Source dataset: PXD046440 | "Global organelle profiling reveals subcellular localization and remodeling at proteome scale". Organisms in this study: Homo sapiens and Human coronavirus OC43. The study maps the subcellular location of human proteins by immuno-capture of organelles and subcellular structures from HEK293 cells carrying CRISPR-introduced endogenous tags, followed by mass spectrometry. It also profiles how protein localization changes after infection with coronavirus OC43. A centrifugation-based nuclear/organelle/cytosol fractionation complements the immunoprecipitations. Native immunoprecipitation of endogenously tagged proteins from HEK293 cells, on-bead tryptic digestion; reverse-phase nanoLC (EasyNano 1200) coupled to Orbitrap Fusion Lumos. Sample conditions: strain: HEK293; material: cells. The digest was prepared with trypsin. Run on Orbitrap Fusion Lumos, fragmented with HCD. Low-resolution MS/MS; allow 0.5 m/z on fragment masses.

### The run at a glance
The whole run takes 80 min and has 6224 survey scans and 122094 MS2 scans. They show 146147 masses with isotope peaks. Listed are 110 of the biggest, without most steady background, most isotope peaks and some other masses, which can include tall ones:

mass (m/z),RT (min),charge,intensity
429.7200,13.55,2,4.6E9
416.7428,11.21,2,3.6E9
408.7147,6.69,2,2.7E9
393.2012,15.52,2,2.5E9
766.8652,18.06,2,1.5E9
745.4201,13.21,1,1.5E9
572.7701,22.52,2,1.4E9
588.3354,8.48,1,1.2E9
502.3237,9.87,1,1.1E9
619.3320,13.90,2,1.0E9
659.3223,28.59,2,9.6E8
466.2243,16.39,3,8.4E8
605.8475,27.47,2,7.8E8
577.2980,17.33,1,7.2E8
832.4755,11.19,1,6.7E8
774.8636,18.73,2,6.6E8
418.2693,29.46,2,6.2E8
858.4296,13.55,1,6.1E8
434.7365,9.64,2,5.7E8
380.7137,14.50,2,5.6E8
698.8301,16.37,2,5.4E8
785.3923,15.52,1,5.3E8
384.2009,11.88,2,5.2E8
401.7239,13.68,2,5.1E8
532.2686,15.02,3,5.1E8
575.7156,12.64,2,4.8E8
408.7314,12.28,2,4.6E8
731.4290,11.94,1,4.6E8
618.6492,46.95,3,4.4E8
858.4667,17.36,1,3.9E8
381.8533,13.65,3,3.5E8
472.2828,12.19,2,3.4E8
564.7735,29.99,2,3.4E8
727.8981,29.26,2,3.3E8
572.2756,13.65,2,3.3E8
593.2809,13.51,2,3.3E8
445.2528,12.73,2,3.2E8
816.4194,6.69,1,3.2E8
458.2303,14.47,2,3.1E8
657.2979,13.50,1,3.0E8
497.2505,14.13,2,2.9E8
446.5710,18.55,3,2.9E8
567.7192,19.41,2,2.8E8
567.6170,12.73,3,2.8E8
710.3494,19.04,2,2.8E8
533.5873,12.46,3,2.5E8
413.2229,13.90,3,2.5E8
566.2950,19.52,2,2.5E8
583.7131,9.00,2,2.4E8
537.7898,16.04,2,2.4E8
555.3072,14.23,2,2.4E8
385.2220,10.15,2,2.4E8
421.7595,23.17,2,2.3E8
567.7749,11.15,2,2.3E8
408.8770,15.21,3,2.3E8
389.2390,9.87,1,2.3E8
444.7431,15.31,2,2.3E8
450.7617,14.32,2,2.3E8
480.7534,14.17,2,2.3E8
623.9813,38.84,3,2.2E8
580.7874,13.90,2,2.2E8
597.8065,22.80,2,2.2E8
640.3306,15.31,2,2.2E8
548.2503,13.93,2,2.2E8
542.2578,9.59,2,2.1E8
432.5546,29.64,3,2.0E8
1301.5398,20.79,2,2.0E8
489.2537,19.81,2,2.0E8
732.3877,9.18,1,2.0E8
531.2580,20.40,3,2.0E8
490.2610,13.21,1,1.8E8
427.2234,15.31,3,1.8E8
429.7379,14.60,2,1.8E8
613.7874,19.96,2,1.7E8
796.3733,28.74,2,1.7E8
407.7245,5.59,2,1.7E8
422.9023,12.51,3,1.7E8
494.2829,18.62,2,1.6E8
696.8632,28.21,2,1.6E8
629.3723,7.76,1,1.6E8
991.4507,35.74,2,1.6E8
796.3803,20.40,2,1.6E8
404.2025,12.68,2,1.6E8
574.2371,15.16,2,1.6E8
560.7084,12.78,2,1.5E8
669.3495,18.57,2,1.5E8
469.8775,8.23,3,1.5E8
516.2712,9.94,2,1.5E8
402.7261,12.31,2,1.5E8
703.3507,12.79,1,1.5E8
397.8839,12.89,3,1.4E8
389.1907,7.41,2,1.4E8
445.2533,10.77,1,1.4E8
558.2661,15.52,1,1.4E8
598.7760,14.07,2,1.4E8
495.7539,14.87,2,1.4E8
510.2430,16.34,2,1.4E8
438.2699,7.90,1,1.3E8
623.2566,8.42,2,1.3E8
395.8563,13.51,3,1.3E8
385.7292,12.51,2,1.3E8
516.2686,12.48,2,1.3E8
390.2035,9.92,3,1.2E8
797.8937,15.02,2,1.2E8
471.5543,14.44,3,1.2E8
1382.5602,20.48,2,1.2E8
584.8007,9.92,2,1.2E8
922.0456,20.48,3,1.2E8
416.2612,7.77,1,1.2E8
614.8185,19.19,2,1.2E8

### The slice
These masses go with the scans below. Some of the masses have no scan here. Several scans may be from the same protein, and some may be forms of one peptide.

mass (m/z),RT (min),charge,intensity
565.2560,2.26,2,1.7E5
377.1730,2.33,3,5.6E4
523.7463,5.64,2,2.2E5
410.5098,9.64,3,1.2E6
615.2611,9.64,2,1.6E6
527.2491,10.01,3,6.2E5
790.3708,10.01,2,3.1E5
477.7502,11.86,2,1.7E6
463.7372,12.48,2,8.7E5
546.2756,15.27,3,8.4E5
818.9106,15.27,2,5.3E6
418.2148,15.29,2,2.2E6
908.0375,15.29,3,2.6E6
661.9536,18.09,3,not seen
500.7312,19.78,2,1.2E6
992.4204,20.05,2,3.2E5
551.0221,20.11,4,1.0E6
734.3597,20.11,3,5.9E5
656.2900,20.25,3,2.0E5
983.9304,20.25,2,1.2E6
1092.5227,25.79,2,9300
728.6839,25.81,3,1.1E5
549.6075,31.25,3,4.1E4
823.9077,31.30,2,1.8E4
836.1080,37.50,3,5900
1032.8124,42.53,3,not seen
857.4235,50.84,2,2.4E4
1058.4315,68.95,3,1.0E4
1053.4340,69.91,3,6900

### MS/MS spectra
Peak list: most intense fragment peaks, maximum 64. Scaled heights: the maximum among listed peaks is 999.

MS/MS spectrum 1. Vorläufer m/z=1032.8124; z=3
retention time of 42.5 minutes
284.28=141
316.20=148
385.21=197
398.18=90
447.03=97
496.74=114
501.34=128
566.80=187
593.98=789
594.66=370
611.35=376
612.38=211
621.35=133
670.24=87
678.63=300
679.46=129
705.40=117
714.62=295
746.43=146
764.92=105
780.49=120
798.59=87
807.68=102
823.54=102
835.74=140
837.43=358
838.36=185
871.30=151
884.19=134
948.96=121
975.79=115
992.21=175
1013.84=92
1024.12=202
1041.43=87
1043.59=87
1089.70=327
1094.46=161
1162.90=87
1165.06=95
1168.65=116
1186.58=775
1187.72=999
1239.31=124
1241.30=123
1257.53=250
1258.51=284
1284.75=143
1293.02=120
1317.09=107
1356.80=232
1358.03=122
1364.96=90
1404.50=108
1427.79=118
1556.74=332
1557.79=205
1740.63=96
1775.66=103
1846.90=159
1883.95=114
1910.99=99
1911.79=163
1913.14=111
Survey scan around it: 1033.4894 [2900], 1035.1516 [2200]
Ions assigned:
m/z 385.21: b3
m/z 496.74: y9++
m/z 593.98: y11++
m/z 611.35: b5
m/z 621.35: b11++
m/z 705.40: y14-H2O++ or b13-H2O++
m/z 714.62: y14++ or b13++
m/z 835.74: y16++ or b15++
m/z 837.43: b7
m/z 838.36: b7 iso1
m/z 871.30: y17++ or b16++
m/z 1089.70: y10
m/z 1094.46: b10
m/z 1168.65: y11-H2O
m/z 1186.58: y11
m/z 1257.53: y12
m/z 1356.80: y13 or y26++
m/z 1427.79: y14
m/z 1556.74: b14
m/z 1557.79: b14 iso1
m/z 1740.63: b16 or y17
m/z 1910.99: b18
Top hit: [Acetyl]-VSRPEPEGEAM[Oxidation]DAELAVAPPGC[Carbamidomethyl]SHLGSFK [secure]
From: Ubiquitin carboxyl-terminal hydrolase 22 (USP22, Q9UPT9)

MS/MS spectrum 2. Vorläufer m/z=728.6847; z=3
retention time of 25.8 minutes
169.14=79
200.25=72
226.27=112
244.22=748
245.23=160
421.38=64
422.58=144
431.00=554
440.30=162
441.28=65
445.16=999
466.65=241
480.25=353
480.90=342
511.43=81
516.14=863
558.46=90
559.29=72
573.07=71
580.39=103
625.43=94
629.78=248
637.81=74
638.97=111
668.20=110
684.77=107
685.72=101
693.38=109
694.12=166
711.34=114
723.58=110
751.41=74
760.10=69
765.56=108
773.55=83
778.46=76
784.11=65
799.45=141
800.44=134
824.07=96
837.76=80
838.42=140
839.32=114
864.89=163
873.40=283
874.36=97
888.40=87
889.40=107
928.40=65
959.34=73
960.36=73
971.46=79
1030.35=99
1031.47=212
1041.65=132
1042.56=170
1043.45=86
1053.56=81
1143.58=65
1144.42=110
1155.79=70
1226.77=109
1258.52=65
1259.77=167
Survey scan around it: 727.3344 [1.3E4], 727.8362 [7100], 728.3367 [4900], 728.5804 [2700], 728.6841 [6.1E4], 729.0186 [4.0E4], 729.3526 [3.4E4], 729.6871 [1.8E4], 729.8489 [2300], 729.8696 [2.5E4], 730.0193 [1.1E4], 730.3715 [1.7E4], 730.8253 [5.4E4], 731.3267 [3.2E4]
Ions assigned:
m/z 226.27: y2-H2O
m/z 244.22: y2
m/z 440.30: y4
m/z 441.28: y4 iso1
m/z 445.16: b8++
m/z 480.25: b9++
m/z 511.43: y5
m/z 516.14: b10++ or b14+++
m/z 580.39: b5
m/z 629.78: b12++
m/z 693.38: b13++
m/z 751.41: b7
m/z 773.55: b14++
m/z 799.45: y7
m/z 837.76: b15++
m/z 888.40: b8
m/z 959.34: b9
m/z 1030.35: b10
m/z 1041.65: y9
m/z 1143.58: b11
Top hit: [Gln->pyro-Glu]-QSPFHGNHAAINQC[Carbamidomethyl]QAPVPK [secure]
From: Protein FAM117B (FAM117B, Q6P1L5)

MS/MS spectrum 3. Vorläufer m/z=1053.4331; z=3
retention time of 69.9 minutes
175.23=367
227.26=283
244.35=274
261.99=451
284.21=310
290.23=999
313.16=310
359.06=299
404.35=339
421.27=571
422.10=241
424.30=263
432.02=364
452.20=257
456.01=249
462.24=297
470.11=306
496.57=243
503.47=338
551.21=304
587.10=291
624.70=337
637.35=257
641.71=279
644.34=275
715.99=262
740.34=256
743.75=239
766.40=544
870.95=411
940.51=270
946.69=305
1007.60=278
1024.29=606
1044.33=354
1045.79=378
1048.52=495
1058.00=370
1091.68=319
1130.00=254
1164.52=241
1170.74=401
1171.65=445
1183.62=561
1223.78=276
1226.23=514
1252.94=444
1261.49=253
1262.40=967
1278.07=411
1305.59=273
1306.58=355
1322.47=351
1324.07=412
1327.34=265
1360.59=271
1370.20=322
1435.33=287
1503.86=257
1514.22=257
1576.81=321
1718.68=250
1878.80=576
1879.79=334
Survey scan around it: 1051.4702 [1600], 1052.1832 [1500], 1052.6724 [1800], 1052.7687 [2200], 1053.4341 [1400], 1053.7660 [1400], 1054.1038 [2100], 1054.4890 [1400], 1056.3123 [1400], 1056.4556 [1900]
Ions assigned:
m/z 175.23: y1
m/z 290.23: b2
m/z 421.27: b3
m/z 766.40: y6
m/z 1007.60: y8-NH3
m/z 1171.65: y9
m/z 1878.80: y15
m/z 1879.79: y15 iso1
Top hit: C[Carbamidomethyl]EMQSPSSC[Carbamidomethyl]LVC[Carbamidomethyl]EMSSLFQ[Deamidated]EFYSGHR selected as M+1 [favoured]
From: Ubiquitin carboxyl-terminal hydrolase 22 (USP22, Q9UPT9), if the peptide is right

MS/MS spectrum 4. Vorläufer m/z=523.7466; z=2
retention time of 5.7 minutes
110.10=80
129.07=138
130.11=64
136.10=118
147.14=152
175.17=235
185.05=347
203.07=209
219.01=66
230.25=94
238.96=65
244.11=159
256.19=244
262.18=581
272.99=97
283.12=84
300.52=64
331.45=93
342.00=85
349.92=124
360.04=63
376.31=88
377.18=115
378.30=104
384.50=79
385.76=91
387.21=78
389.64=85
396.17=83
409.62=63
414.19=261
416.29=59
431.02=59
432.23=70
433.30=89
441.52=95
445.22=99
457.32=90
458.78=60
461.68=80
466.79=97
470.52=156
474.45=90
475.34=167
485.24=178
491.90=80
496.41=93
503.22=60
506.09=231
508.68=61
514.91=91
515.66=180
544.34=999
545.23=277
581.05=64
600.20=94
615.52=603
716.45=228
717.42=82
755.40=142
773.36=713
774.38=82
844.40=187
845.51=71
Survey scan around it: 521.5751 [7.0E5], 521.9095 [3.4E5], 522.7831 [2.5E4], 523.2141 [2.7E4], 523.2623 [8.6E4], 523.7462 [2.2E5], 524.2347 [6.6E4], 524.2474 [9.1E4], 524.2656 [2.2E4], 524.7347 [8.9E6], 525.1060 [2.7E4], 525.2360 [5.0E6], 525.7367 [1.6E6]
Ions assigned:
m/z 175.17: y1
m/z 185.05: b2-H2O
m/z 203.07: b2
m/z 256.19: b3-H2O
m/z 387.21: y8++
m/z 414.19: b5-H2O
m/z 432.23: b5
m/z 485.24: b6-H2O
m/z 503.22: b6
m/z 514.91: precursor-H2O++
m/z 544.34: y5
m/z 545.23: y5 iso1
m/z 615.52: y6
m/z 716.45: y7
m/z 717.42: y7 iso1
m/z 755.40: y8-H2O
m/z 773.36: y8
m/z 774.38: y8 iso1
m/z 844.40: y9
m/z 845.51: y9 iso1
Top hit: DSAGTAPNGTR [secure]
From: DnaJ homolog subfamily C member 14 (DNAJC14, Q6Y2X3)

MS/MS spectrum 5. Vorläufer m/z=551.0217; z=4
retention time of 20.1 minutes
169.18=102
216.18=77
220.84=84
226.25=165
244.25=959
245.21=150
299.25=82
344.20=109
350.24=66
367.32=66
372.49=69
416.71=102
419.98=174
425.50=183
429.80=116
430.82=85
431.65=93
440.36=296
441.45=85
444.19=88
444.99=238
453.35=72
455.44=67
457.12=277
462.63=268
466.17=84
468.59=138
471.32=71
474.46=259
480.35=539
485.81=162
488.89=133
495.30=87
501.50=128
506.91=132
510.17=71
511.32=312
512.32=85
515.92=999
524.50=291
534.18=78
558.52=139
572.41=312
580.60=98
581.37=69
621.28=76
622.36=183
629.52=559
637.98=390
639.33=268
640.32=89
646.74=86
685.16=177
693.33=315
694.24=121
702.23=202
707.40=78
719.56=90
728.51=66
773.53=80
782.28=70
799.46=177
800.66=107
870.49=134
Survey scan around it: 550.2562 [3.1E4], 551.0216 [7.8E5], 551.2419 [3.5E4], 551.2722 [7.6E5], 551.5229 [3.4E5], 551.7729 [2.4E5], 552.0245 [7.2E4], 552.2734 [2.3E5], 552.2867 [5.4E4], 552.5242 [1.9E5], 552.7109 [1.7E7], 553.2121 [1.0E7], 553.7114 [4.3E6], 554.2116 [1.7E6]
Compared with scan 2, the neutral mass is about 17.03 Da heavier. The peaks in common include that scan's y2, y4, y5 and y7. Shifted by that mass, divided by the ion's charge: that scan's b8++ to 453.35, b9++ to 488.89, b12++ to 637.98.
Ions assigned:
m/z 216.18: b2
m/z 220.84: y4++
m/z 244.25: y2
m/z 299.25: b5++
m/z 440.36: y4
m/z 441.45: y4 iso1
m/z 453.35: b8++
m/z 488.89: b9++
m/z 511.32: y5
m/z 512.32: y5 iso1
m/z 524.50: b10++
m/z 622.36: y6-NH3
m/z 637.98: b12++
m/z 639.33: y6
m/z 640.32: y6 iso1
m/z 693.33: b13-H2O++ or b13-NH3++
m/z 799.46: y7
m/z 800.66: y7 iso1
Top hit: QSPFHGNHAAINQC[Carbamidomethyl]QAPVPK [secure]
From: Protein FAM117B (FAM117B, Q6P1L5)

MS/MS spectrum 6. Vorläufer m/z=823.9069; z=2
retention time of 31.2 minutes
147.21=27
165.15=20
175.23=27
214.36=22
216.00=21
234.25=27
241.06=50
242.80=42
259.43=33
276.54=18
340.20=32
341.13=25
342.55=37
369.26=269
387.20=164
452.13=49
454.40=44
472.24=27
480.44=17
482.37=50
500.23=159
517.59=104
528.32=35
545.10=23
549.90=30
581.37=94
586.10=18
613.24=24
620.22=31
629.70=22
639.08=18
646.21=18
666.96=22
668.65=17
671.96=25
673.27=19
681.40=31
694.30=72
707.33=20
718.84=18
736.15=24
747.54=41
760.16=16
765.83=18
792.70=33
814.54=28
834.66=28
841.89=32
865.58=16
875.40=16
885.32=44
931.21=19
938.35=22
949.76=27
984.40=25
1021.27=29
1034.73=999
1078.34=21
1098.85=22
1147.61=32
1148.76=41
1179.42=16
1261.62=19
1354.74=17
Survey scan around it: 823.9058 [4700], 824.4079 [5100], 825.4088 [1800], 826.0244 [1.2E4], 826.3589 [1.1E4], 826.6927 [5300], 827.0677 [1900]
Ions assigned:
m/z 175.23: y1
m/z 241.06: b2-H2O
m/z 369.26: y3
m/z 387.20: b3
m/z 472.24: a4
m/z 482.37: b4-H2O
m/z 500.23: b4
m/z 517.59: y9++
m/z 581.37: y5
m/z 613.24: b5
m/z 694.30: y6
m/z 1034.73: y9
m/z 1147.61: y10
m/z 1261.62: b11-NH3
Top hit: EEQLIPQDIPDGHR [secure]
From: Protein FAM117B (FAM117B, Q6P1L5)

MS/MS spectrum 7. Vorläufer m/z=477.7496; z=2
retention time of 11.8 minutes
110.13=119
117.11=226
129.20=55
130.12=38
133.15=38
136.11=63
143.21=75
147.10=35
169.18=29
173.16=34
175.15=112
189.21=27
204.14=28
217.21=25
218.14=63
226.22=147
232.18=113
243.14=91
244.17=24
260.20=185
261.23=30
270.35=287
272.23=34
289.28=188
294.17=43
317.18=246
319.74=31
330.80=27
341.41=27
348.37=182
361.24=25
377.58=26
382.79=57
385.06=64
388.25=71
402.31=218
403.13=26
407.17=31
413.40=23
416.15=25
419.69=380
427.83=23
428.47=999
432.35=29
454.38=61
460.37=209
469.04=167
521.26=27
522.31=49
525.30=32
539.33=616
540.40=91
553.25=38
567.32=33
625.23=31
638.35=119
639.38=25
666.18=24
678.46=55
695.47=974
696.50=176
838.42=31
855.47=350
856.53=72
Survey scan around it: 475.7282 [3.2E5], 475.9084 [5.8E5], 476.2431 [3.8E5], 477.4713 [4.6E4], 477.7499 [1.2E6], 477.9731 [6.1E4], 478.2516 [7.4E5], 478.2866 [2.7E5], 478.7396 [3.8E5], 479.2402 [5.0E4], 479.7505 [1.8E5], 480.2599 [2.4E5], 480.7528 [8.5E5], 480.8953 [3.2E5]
Ions assigned:
m/z 110.13: immonium H
m/z 175.15: y1
m/z 232.18: a2
m/z 243.14: b2-NH3
m/z 260.20: b2
m/z 270.35: y4++
m/z 272.23: y2-NH3
m/z 289.28: y2
m/z 317.18: b3
m/z 319.74: y5++
m/z 348.37: y6++
m/z 388.25: a4
m/z 402.31: y3
m/z 403.13: y3 iso1
m/z 416.15: b4
m/z 428.47: y7++
m/z 469.04: precursor-H2O++
m/z 522.31: y4-NH3
m/z 525.30: a5
m/z 539.33: y4
m/z 540.40: y4 iso1
m/z 553.25: b5
m/z 638.35: y5
m/z 639.38: y5 iso1
m/z 678.46: y6-NH3
m/z 695.47: y6
m/z 696.50: y6 iso1
m/z 838.42: y7-NH3
m/z 855.47: y7
m/z 856.53: y7 iso1
Top hit: VC[Carbamidomethyl]GVHLNR [secure]
From: Ubiquitin carboxyl-terminal hydrolase 22 (USP22, Q9UPT9)

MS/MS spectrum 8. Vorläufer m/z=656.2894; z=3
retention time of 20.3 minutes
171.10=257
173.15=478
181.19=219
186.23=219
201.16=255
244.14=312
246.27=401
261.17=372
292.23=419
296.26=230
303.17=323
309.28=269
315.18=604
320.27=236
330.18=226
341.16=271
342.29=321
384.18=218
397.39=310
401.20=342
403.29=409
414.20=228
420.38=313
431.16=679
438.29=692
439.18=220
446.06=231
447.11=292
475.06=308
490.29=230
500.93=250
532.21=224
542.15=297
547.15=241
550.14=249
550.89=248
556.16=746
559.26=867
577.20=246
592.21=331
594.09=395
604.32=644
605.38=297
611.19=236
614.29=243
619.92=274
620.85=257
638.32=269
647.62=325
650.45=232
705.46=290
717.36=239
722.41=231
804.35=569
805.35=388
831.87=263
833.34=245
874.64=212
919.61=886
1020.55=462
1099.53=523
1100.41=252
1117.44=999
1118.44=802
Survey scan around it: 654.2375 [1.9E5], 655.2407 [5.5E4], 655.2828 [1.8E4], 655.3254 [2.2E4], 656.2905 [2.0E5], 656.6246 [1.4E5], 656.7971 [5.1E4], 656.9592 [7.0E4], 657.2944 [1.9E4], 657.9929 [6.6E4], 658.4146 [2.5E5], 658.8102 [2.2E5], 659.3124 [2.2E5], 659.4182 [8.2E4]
Ions assigned:
m/z 246.27: b2
m/z 261.17: y2
m/z 303.17: b3
m/z 414.20: b4-NH3
m/z 431.16: b4
m/z 490.29: y4
m/z 559.26: y10++
m/z 577.20: b5-NH3
m/z 594.09: b5
m/z 604.32: y5
m/z 605.38: y5 iso1
m/z 650.45: precursor-H2O+++
m/z 717.36: y6
m/z 722.41: b6
m/z 804.35: y7
m/z 833.34: b7-NH3 or y14++
m/z 919.61: y8
m/z 1020.55: y9
m/z 1117.44: y10
m/z 1118.44: y10 iso1
Top hit: MNGQYQQPTDSLNNDNK [secure]
From: Ubiquitin carboxyl-terminal hydrolase 22 (USP22, Q9UPT9)

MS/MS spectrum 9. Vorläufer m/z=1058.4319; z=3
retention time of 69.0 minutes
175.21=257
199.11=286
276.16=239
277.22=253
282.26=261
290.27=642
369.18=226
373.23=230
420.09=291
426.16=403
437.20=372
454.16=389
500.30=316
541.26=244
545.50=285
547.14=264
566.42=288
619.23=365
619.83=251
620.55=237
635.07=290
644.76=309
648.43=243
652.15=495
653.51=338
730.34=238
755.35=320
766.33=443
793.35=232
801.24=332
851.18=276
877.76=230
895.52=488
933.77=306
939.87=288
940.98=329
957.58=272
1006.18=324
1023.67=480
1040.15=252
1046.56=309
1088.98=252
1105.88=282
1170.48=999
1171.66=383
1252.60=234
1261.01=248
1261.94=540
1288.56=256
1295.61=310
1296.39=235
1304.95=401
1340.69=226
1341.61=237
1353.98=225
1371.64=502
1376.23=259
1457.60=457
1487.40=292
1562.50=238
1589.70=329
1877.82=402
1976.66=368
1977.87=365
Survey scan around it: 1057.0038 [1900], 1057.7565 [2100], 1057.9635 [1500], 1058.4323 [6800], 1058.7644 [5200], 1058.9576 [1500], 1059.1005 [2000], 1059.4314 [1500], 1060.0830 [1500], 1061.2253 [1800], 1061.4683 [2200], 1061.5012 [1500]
Ions assigned:
m/z 175.21: y1
m/z 290.27: b2
m/z 369.18: y3
m/z 437.20: b3
m/z 547.14: b4-H2O
m/z 619.23: y5
m/z 635.07: b5-NH3
m/z 648.43: b11++
m/z 652.15: b5
m/z 766.33: y6
m/z 895.52: y7
m/z 939.87: y15++
m/z 1023.67: y8
m/z 1170.48: y9
m/z 1171.66: y9 iso1
m/z 1261.01: y21++
m/z 1295.61: b11
m/z 1304.95: y22++
m/z 1457.60: y12
m/z 1877.82: y15
m/z 1976.66: y16
Top hit: C[Carbamidomethyl]EM[Oxidation]QSPSSC[Carbamidomethyl]LVC[Carbamidomethyl]EMSSLFQEFYSGHR selected as M+1 [probable]; else C[Carbamidomethyl]EM[Oxidation]Q[Deamidated]SPSSC[Carbamidomethyl]LVC[Carbamidomethyl]EMSSLFQEFYSGHR [outside chance]
The extra dalton could be deamidation or an isotope peak.
From: Ubiquitin carboxyl-terminal hydrolase 22 (USP22, Q9UPT9)

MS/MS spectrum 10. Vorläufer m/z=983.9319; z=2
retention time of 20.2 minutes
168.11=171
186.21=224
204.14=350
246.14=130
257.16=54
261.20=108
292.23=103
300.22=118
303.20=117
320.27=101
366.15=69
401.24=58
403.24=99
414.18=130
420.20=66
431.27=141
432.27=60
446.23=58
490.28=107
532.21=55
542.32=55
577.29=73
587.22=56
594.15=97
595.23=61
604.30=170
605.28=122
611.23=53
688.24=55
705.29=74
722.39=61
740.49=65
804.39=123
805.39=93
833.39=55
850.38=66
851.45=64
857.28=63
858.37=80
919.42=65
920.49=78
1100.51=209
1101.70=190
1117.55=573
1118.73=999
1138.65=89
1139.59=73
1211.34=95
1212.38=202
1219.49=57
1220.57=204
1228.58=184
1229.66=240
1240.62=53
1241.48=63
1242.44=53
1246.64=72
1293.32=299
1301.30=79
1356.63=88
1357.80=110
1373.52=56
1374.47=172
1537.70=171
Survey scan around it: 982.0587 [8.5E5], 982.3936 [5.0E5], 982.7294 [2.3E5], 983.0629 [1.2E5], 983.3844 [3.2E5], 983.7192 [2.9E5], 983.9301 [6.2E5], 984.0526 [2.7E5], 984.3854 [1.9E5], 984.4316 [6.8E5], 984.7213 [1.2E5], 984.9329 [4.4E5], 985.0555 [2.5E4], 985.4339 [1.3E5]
Same neutral mass as scan 8, in a different charge state and at about the same time. The peaks in common include that scan's b4, b5, b6, y2, y4, y5, y7 and y10.
Ions assigned:
m/z 246.14: b2
m/z 261.20: y2
m/z 303.20: b3
m/z 403.24: a4
m/z 414.18: b4-NH3
m/z 431.27: b4
m/z 490.28: y4
m/z 577.29: b5-NH3
m/z 587.22: y5-NH3
m/z 594.15: b5
m/z 604.30: y5
m/z 705.29: b6-NH3
m/z 722.39: b6
m/z 804.39: y7
m/z 833.39: b7-NH3
m/z 850.38: b7
m/z 1100.51: y10-NH3
m/z 1117.55: y10
m/z 1228.58: y11-NH3
m/z 1356.63: y12-NH3
m/z 1373.52: y12
Top hit: MNGQYQQPTDSLNNDNK [secure]
From: Ubiquitin carboxyl-terminal hydrolase 22 (USP22, Q9UPT9)

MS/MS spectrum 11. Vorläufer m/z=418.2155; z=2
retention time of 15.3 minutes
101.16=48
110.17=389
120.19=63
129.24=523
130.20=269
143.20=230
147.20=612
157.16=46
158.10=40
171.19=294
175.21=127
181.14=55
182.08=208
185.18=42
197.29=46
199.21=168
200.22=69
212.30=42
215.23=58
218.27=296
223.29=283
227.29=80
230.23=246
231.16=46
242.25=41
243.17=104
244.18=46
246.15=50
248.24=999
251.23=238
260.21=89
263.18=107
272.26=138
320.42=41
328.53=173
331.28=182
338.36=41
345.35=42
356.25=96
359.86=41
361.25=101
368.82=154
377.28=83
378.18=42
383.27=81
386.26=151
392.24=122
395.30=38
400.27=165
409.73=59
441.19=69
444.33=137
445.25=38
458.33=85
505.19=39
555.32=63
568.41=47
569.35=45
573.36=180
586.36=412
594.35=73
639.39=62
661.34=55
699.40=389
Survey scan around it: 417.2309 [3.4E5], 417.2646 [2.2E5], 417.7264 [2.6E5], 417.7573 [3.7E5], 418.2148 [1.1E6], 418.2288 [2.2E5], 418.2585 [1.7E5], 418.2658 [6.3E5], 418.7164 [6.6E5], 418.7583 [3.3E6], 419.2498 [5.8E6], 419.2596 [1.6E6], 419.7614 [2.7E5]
Ions assigned:
m/z 129.24: y1-H2O
m/z 147.20: y1
m/z 218.27: y2
m/z 263.18: b2
m/z 331.28: y3
m/z 392.24: b3
m/z 444.33: y4
m/z 445.25: y4 iso1
m/z 505.19: b4
m/z 555.32: y5-H2O
m/z 573.36: y5
m/z 661.34: a6
Top hit: DM[Oxidation]EIIAK [secure]
From: Ubiquitin carboxyl-terminal hydrolase 22 (USP22, Q9UPT9)

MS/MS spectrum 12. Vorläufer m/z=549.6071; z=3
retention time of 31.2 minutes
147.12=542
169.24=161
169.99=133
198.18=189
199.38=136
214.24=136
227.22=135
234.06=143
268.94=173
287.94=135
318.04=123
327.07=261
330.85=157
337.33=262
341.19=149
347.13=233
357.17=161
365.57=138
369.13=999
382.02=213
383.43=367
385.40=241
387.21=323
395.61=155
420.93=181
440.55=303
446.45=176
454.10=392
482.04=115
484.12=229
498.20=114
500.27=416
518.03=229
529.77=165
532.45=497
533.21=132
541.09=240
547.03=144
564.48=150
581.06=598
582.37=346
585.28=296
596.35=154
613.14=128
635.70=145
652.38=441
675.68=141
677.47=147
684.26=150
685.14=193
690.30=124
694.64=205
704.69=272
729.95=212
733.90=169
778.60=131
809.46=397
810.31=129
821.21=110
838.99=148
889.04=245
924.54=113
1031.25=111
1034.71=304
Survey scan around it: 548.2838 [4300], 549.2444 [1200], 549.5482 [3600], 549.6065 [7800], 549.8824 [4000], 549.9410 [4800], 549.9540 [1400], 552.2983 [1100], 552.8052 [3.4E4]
Same neutral mass as scan 6, in a different charge state and at about the same time. Recurring here: that scan's b3, b4, y3, y5, y9 and y9++.
Ions assigned:
m/z 369.13: y3
m/z 383.43: y10+++
m/z 387.21: b3
m/z 484.12: y4
m/z 500.27: b4
m/z 518.03: y9++
m/z 581.06: y5
m/z 582.37: b10++
m/z 596.35: b5-NH3
m/z 809.46: y7
m/z 810.31: y7 iso1
m/z 1034.71: y9
Top hit: EEQLIPQDIPDGHR [secure]
From: Protein FAM117B (FAM117B, Q6P1L5)

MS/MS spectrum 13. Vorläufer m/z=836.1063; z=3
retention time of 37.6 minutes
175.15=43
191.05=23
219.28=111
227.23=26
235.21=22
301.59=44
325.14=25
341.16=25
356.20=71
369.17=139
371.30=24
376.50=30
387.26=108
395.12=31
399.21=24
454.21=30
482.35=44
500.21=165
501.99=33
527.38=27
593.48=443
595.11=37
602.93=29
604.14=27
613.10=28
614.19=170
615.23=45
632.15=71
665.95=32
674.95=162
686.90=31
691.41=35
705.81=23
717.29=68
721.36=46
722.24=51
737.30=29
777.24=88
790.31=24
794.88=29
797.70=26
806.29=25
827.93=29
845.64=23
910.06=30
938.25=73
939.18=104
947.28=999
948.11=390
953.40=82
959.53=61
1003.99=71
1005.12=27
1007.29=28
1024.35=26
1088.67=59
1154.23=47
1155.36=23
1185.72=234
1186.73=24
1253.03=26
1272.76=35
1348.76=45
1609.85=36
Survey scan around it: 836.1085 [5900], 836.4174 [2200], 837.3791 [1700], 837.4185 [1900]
Ions assigned:
m/z 175.15: y1
m/z 369.17: b3-H2O
m/z 387.26: b3
m/z 500.21: b4
m/z 593.48: y16-H2O+++
m/z 613.10: b5
m/z 614.19: y11++
m/z 691.41: y6-H2O
m/z 777.24: y14++
m/z 947.28: y17++
m/z 953.40: b8
Top hit: EEQLIPQDIPDGHRAPPPLVQR selected as M+1 [outside chance]; else EEQLIPQ[Deamidated]DIPDGHRAPPPLVQR [outside chance]; else EEQLIPQDIPDGHRAPPPLVQ[Deamidated]R [outside chance]
From: Protein FAM117B (FAM117B, Q6P1L5), if the peptide is right

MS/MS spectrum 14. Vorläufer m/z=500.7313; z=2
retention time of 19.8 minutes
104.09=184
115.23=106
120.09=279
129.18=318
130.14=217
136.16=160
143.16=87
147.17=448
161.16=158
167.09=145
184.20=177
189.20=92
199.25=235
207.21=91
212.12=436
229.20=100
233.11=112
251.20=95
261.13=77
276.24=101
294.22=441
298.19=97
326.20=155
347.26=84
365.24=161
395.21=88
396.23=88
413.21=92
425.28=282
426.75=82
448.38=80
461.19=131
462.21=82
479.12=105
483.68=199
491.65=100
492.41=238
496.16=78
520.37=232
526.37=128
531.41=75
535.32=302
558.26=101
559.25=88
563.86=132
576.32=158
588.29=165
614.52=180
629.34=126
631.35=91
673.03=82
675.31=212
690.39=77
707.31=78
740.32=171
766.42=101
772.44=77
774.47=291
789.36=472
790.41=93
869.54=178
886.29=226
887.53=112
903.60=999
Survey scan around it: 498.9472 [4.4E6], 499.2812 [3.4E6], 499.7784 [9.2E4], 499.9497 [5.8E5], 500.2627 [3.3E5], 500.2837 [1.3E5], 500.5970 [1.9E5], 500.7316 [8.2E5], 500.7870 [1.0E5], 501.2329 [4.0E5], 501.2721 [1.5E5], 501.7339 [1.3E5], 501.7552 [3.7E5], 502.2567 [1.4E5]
Ions assigned:
m/z 104.09: immonium M
m/z 120.09: immonium F
m/z 129.18: y1-H2O
m/z 136.16: immonium Y
m/z 147.17: y1
m/z 184.20: a2
m/z 212.12: b2
m/z 276.24: y2-H2O
m/z 294.22: y2
m/z 298.19: a3
m/z 326.20: b3
m/z 395.21: b4-H2O or y6++
m/z 413.21: b4
m/z 425.28: y3
m/z 491.65: precursor-H2O++
m/z 558.26: b5-H2O
m/z 576.32: b5
m/z 588.29: y4
m/z 675.31: y5
m/z 690.39: b6-NH3
m/z 707.31: b6
m/z 772.44: y6-NH3
m/z 789.36: y6
m/z 790.41: y6 iso1
m/z 903.60: y7
Top hit: PNNSYMFK [secure]
From: Protein FAM117B (FAM117B, Q6P1L5) (or a close relative)

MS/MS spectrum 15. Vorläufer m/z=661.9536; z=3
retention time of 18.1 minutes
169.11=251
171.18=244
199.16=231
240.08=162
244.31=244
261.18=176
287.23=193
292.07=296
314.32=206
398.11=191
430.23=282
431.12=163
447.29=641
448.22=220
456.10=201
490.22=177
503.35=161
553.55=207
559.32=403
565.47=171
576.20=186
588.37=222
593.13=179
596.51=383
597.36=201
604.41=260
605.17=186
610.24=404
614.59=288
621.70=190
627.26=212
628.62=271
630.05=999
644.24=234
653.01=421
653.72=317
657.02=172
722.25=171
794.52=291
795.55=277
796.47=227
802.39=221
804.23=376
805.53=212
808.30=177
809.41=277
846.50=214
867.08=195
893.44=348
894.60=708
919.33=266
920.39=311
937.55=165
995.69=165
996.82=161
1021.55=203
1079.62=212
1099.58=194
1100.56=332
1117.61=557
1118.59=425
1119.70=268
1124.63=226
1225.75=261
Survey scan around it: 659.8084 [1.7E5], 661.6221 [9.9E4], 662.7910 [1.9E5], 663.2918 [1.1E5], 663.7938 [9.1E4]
Compared with scan 10, this peptide measures about 16.99 Da heavier. Recurring here: scan 10's y2, y4, y5, y7 and y10.
Ions assigned:
m/z 261.18: y2
m/z 292.07: a3
m/z 430.23: b4-H2O
m/z 490.22: y4
m/z 559.32: y10++
m/z 593.13: b5-H2O
m/z 604.41: y5
m/z 722.25: b6-NH3
m/z 804.23: y7
m/z 919.33: y8 or b16++
m/z 1117.61: y10
m/z 1118.59: y10 iso1
Top hit: M[Oxidation]N[Deamidated]GQYQQPTDSLNNDNK [uncertain]; else M[Oxidation]NGQYQQPTDSLNNDNK selected as M+1 [outside chance]
The extra dalton could be deamidation or an isotope peak.
From: Ubiquitin carboxyl-terminal hydrolase 22 (USP22, Q9UPT9)

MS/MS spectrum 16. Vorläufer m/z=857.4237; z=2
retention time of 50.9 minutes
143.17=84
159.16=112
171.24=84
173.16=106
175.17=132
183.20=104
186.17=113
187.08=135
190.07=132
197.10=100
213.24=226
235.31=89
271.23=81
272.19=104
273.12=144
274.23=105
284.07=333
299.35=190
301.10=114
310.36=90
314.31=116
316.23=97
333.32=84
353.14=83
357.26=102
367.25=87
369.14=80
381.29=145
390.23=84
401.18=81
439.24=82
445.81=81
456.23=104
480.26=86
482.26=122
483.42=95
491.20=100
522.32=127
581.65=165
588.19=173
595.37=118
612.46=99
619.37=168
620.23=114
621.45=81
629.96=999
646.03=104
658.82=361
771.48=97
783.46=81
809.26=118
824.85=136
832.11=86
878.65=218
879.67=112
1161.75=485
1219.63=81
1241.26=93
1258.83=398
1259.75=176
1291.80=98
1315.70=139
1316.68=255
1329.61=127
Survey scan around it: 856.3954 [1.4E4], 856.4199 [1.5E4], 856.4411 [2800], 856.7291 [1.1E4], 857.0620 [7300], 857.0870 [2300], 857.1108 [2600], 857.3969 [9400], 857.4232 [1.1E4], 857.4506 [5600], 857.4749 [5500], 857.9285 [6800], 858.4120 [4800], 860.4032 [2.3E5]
Ions assigned:
m/z 173.16: b2
m/z 175.17: y1
m/z 357.26: a4 or y3-H2O
m/z 367.25: b4-H2O
m/z 456.23: b5
m/z 522.32: y4
m/z 581.65: y10++
m/z 619.37: y5-H2O
m/z 629.96: y11++
m/z 771.48: y14++
m/z 878.65: y7
m/z 879.67: y7 iso1
m/z 1161.75: y10
m/z 1258.83: y11
m/z 1259.75: y11 iso1
m/z 1329.61: y12
Top hit: ATPDAPPADLQDFLSR [probable]
From: DnaJ homolog subfamily C member 14 (DNAJC14, Q6Y2X3)

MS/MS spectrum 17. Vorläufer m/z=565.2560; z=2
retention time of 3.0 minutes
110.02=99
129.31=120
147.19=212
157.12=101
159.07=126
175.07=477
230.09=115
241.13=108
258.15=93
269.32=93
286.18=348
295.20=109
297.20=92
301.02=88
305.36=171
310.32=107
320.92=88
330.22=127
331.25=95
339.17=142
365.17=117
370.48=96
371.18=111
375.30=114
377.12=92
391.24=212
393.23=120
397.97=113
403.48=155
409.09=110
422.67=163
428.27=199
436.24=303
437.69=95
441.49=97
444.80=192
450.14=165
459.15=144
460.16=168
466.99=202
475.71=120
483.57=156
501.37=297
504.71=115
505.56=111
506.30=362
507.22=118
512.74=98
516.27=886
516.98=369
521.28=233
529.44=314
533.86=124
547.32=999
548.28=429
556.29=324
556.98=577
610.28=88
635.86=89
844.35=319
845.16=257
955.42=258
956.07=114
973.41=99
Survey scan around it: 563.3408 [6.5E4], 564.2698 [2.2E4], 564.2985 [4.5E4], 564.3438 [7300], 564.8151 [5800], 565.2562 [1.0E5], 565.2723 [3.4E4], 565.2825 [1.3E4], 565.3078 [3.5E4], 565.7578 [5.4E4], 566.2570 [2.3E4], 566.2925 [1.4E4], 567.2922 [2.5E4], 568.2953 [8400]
Ions assigned:
m/z 157.12: y1-H2O
m/z 175.07: y1
m/z 258.15: a2
m/z 286.18: b2
m/z 365.17: b3-H2O
m/z 422.67: y7++
m/z 521.28: y4
m/z 556.29: precursor-H2O++
m/z 844.35: y7
m/z 955.42: b8
m/z 973.41: y8
Top hit: REPPEGC[Carbamidomethyl]ER [probable]
From: Protein FAM117B (FAM117B, Q6P1L5) (or a close relative)

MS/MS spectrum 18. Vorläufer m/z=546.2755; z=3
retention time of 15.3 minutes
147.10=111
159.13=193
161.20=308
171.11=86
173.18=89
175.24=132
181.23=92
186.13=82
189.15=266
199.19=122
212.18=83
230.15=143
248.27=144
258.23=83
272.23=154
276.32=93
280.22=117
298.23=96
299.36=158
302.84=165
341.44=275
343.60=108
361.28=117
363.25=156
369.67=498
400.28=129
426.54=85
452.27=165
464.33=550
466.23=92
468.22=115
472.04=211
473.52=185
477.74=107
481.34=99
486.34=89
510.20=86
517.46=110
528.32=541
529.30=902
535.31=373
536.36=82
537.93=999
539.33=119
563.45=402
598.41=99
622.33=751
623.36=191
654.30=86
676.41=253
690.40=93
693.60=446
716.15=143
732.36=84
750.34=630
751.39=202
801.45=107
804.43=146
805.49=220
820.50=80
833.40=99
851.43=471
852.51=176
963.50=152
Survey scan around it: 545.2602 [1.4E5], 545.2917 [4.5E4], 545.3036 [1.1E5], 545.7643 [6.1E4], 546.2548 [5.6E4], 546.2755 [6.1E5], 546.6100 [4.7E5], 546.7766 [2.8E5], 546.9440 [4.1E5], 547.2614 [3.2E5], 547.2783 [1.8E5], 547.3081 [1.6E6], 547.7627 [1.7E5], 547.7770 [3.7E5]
Ions assigned:
m/z 161.20: a2
m/z 171.11: b2-H2O
m/z 175.24: y1
m/z 189.15: b2
m/z 258.23: y2-H2O or a3
m/z 276.32: y2
m/z 363.25: y3
m/z 426.54: y9++
m/z 464.33: y4
m/z 468.22: b5-H2O
m/z 486.34: b5
m/z 529.30: a6
m/z 535.31: y5
m/z 536.36: y5 iso1
m/z 539.33: b6-H2O
m/z 622.33: y6
m/z 623.36: y6 iso1
m/z 676.41: y14++ or y7-NH3
m/z 750.34: y8
m/z 751.39: y8 iso1
m/z 851.43: y9
m/z 852.51: y9 iso1
Top hit: TSPTVATQTGASATSTR [secure]
From: Protein FAM117B (FAM117B, Q6P1L5)

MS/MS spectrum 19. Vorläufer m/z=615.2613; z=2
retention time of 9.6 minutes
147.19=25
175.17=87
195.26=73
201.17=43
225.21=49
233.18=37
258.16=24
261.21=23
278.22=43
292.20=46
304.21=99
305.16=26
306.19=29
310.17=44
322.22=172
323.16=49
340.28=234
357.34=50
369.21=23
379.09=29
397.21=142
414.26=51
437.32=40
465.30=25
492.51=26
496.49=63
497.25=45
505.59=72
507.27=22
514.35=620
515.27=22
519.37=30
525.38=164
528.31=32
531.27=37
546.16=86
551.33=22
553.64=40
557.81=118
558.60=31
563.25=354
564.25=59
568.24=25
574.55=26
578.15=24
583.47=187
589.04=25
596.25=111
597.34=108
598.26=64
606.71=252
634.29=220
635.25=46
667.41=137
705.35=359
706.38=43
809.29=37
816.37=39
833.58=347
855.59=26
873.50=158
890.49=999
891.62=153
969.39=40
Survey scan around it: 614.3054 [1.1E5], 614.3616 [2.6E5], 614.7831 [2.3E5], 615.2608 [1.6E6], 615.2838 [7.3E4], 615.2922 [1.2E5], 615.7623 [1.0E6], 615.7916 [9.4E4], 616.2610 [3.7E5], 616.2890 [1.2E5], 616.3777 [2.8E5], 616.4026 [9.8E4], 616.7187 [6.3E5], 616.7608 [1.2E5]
Ions assigned:
m/z 175.17: y1 or a2
m/z 306.19: y2
m/z 322.22: b3-H2O
m/z 340.28: b3
m/z 369.21: a4
m/z 379.09: b4-H2O
m/z 397.21: b4
m/z 507.27: b5-H2O
m/z 514.35: y9++
m/z 525.38: b5
m/z 546.16: y4-NH3
m/z 557.81: y10++
m/z 563.25: y4
m/z 564.25: y4 iso1
m/z 596.25: b6
m/z 634.29: y5
m/z 635.25: y5 iso1
m/z 667.41: b7
m/z 705.35: y6
m/z 706.38: y6 iso1
m/z 816.37: y7-NH3
m/z 833.58: y7
m/z 873.50: y8-NH3
m/z 890.49: y8
m/z 891.62: y8 iso1
Top hit: DSHGQAAPC[Carbamidomethyl]MR [secure]
From: Protein FAM117B (FAM117B, Q6P1L5)

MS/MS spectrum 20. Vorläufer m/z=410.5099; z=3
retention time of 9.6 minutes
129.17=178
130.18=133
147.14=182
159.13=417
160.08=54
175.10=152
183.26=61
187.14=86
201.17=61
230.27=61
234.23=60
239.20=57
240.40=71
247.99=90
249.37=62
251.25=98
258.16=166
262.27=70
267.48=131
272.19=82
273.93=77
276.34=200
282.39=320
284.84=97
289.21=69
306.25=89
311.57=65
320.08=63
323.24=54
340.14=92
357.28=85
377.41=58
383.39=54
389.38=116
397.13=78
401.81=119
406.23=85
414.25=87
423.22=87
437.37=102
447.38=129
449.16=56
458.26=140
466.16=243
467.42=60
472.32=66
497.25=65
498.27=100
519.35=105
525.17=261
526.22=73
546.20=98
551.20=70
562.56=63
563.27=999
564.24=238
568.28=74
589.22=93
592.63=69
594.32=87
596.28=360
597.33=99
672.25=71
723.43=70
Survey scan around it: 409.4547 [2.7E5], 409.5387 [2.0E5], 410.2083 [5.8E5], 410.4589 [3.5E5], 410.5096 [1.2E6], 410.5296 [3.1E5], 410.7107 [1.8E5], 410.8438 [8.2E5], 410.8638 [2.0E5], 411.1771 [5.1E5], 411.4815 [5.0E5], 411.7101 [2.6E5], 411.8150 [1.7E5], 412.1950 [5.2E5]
The same neutral mass as scan 19, in a different charge state and at about the same time. Recurring here: scan 19's b3, b4, b5, b6, y2 and y4.
Ions assigned:
m/z 175.10: y1
m/z 282.39: y4++
m/z 306.25: y2
m/z 340.14: b3
m/z 397.13: b4
m/z 449.16: y3-NH3
m/z 466.16: y3
m/z 519.35: b10-H2O++
m/z 525.17: b5
m/z 526.22: b5 iso1
m/z 546.20: y4-NH3
m/z 563.27: y4
m/z 564.24: y4 iso1
m/z 596.28: b6
m/z 597.33: b6 iso1
Top hit: DSHGQAAPC[Carbamidomethyl]MR [secure]
From: Protein FAM117B (FAM117B, Q6P1L5)

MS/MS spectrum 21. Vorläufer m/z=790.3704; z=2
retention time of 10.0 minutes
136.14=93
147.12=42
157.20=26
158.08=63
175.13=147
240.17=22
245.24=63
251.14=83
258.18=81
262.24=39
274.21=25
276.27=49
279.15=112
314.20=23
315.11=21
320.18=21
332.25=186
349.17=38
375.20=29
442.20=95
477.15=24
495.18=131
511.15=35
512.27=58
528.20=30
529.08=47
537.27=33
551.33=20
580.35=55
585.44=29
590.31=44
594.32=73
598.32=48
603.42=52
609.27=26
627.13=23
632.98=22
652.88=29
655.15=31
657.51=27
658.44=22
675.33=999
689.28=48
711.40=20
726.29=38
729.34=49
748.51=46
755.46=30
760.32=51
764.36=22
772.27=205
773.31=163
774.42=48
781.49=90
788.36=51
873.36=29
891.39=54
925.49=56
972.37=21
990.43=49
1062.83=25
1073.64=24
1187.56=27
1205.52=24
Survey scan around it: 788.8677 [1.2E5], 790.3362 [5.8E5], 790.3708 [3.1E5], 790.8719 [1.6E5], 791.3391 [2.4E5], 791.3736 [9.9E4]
Ions assigned:
m/z 147.12: y1
m/z 258.18: y2-H2O
m/z 276.27: y2
m/z 590.31: y5
m/z 655.15: b6
m/z 781.49: precursor-H2O++
m/z 788.36: y7
m/z 873.36: b8-H2O
m/z 891.39: b8
m/z 925.49: y8
m/z 972.37: b9-H2O
m/z 990.43: b9
m/z 1187.56: b11-H2O
m/z 1205.52: b11
Top hit: EGESDHHVVTNVEK [secure]
From: PDZ domain-containing protein 8 (PDZD8, Q8NEN9)

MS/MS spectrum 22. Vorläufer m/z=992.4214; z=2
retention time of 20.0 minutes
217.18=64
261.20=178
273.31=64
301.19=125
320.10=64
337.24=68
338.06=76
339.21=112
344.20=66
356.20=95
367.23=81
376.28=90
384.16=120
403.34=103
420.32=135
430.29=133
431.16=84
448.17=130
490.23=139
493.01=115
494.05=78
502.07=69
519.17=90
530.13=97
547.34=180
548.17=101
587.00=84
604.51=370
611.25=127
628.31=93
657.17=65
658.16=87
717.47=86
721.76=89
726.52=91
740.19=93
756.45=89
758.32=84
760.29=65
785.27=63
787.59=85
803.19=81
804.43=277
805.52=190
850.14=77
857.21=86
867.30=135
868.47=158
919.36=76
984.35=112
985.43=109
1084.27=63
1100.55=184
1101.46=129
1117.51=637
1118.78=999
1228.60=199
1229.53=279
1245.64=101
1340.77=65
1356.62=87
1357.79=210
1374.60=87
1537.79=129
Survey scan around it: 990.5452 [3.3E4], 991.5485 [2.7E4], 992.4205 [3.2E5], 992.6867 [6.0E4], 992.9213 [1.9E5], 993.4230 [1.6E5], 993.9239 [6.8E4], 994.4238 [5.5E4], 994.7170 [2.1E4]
Compared with scan 10, this peptide measures about 16.98 Da heavier. Recurring here: scan 10's y2, y4, y5, y7 and y10. Shifted by that mass: that scan's b3 to 320.10, b4 to 448.17, b5 to 611.25, b7 to 867.30.
Ions assigned:
m/z 261.20: y2
m/z 320.10: b3
m/z 376.28: y3
m/z 430.29: b4-H2O
m/z 448.17: b4
m/z 490.23: y4
m/z 604.51: y5
m/z 611.25: b5
m/z 717.47: y6
m/z 804.43: y7
m/z 867.30: b7
m/z 919.36: y8
m/z 1100.55: y10-NH3
m/z 1101.46: y10-NH3 iso1
m/z 1117.51: y10
m/z 1228.60: y11-NH3
m/z 1245.64: y11
m/z 1356.62: y12-NH3
Top hit: M[Oxidation]N[Deamidated]GQYQQPTDSLNNDNK [secure]
From: Ubiquitin carboxyl-terminal hydrolase 22 (USP22, Q9UPT9)

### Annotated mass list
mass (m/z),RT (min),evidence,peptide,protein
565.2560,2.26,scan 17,REPPEGC[Carbamidomethyl]ER,FAM117B (or a close relative)
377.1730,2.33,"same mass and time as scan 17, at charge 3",REPPEGC[Carbamidomethyl]ER,FAM117B (or a close relative)
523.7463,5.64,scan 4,DSAGTAPNGTR,DNAJC14
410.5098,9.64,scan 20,DSHGQAAPC[Carbamidomethyl]MR,FAM117B
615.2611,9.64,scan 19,DSHGQAAPC[Carbamidomethyl]MR,FAM117B
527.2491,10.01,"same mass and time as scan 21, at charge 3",EGESDHHVVTNVEK,PDZD8
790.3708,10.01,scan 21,EGESDHHVVTNVEK,PDZD8
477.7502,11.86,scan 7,VC[Carbamidomethyl]GVHLNR,USP22
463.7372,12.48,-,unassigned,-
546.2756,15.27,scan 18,TSPTVATQTGASATSTR,FAM117B
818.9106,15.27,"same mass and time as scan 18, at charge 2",TSPTVATQTGASATSTR,FAM117B
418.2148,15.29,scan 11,DM[Oxidation]EIIAK,USP22
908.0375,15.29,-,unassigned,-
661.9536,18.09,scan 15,M[Oxidation]N[Deamidated]GQYQQPTDSLNNDNK (uncertain),USP22
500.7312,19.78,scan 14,PNNSYMFK,FAM117B (or a close relative)
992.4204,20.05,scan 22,M[Oxidation]N[Deamidated]GQYQQPTDSLNNDNK,USP22
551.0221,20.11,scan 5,QSPFHGNHAAINQC[Carbamidomethyl]QAPVPK,FAM117B
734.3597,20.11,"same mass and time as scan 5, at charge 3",QSPFHGNHAAINQC[Carbamidomethyl]QAPVPK,FAM117B
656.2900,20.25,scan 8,MNGQYQQPTDSLNNDNK,USP22
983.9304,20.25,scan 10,MNGQYQQPTDSLNNDNK,USP22
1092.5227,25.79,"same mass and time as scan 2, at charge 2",[Gln->pyro-Glu]-QSPFHGNHAAINQC[Carbamidomethyl]QAPVPK,FAM117B
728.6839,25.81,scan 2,[Gln->pyro-Glu]-QSPFHGNHAAINQC[Carbamidomethyl]QAPVPK,FAM117B
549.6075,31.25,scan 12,EEQLIPQDIPDGHR,FAM117B
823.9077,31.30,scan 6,EEQLIPQDIPDGHR,FAM117B
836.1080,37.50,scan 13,EEQLIPQDIPDGHRAPPPLVQR selected as M+1 (only a guess),"FAM117B, if the peptide is right"
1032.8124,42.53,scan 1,[Acetyl]-VSRPEPEGEAM[Oxidation]DAELAVAPPGC[Carbamidomethyl]SHLGSFK,USP22
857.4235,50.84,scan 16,ATPDAPPADLQDFLSR,DNAJC14
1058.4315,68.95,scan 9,C[Carbamidomethyl]EM[Oxidation]QSPSSC[Carbamidomethyl]LVC[Carbamidomethyl]EMSSLFQEFYSGHR selected as M+1,USP22
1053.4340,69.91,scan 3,C[Carbamidomethyl]EMQSPSSC[Carbamidomethyl]LVC[Carbamidomethyl]EMSSLFQ[Deamidated]EFYSGHR selected as M+1 (uncertain),"USP22, if the peptide is right"

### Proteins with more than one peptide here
- Scans 1, 7, 8, 9, 10, 11, 15 and 22: 5 peptides of Ubiquitin carboxyl-terminal hydrolase 22 (USP22, Q9UPT9). These scans cover residues 2-30, 65-72, 123-129, 211-236 and 446-462 of its 525 residues. Scan 3 may belong here too.
- Scans 2, 5, 6, 12, 14, 17, 18, 19 and 20: 6 peptides of Protein FAM117B (FAM117B, Q6P1L5). These scans cover residues 105-121, 236-246, 306-325, 364-377 and 460-476 of its 589 residues. 2 of the peptides could also come from a close relative. Scan 13 may belong here too.
- Scans 4 and 16: 2 peptides of DnaJ homolog subfamily C member 14 (DNAJC14, Q6Y2X3). These scans cover residues 41-51 and 634-649 of its 702 residues.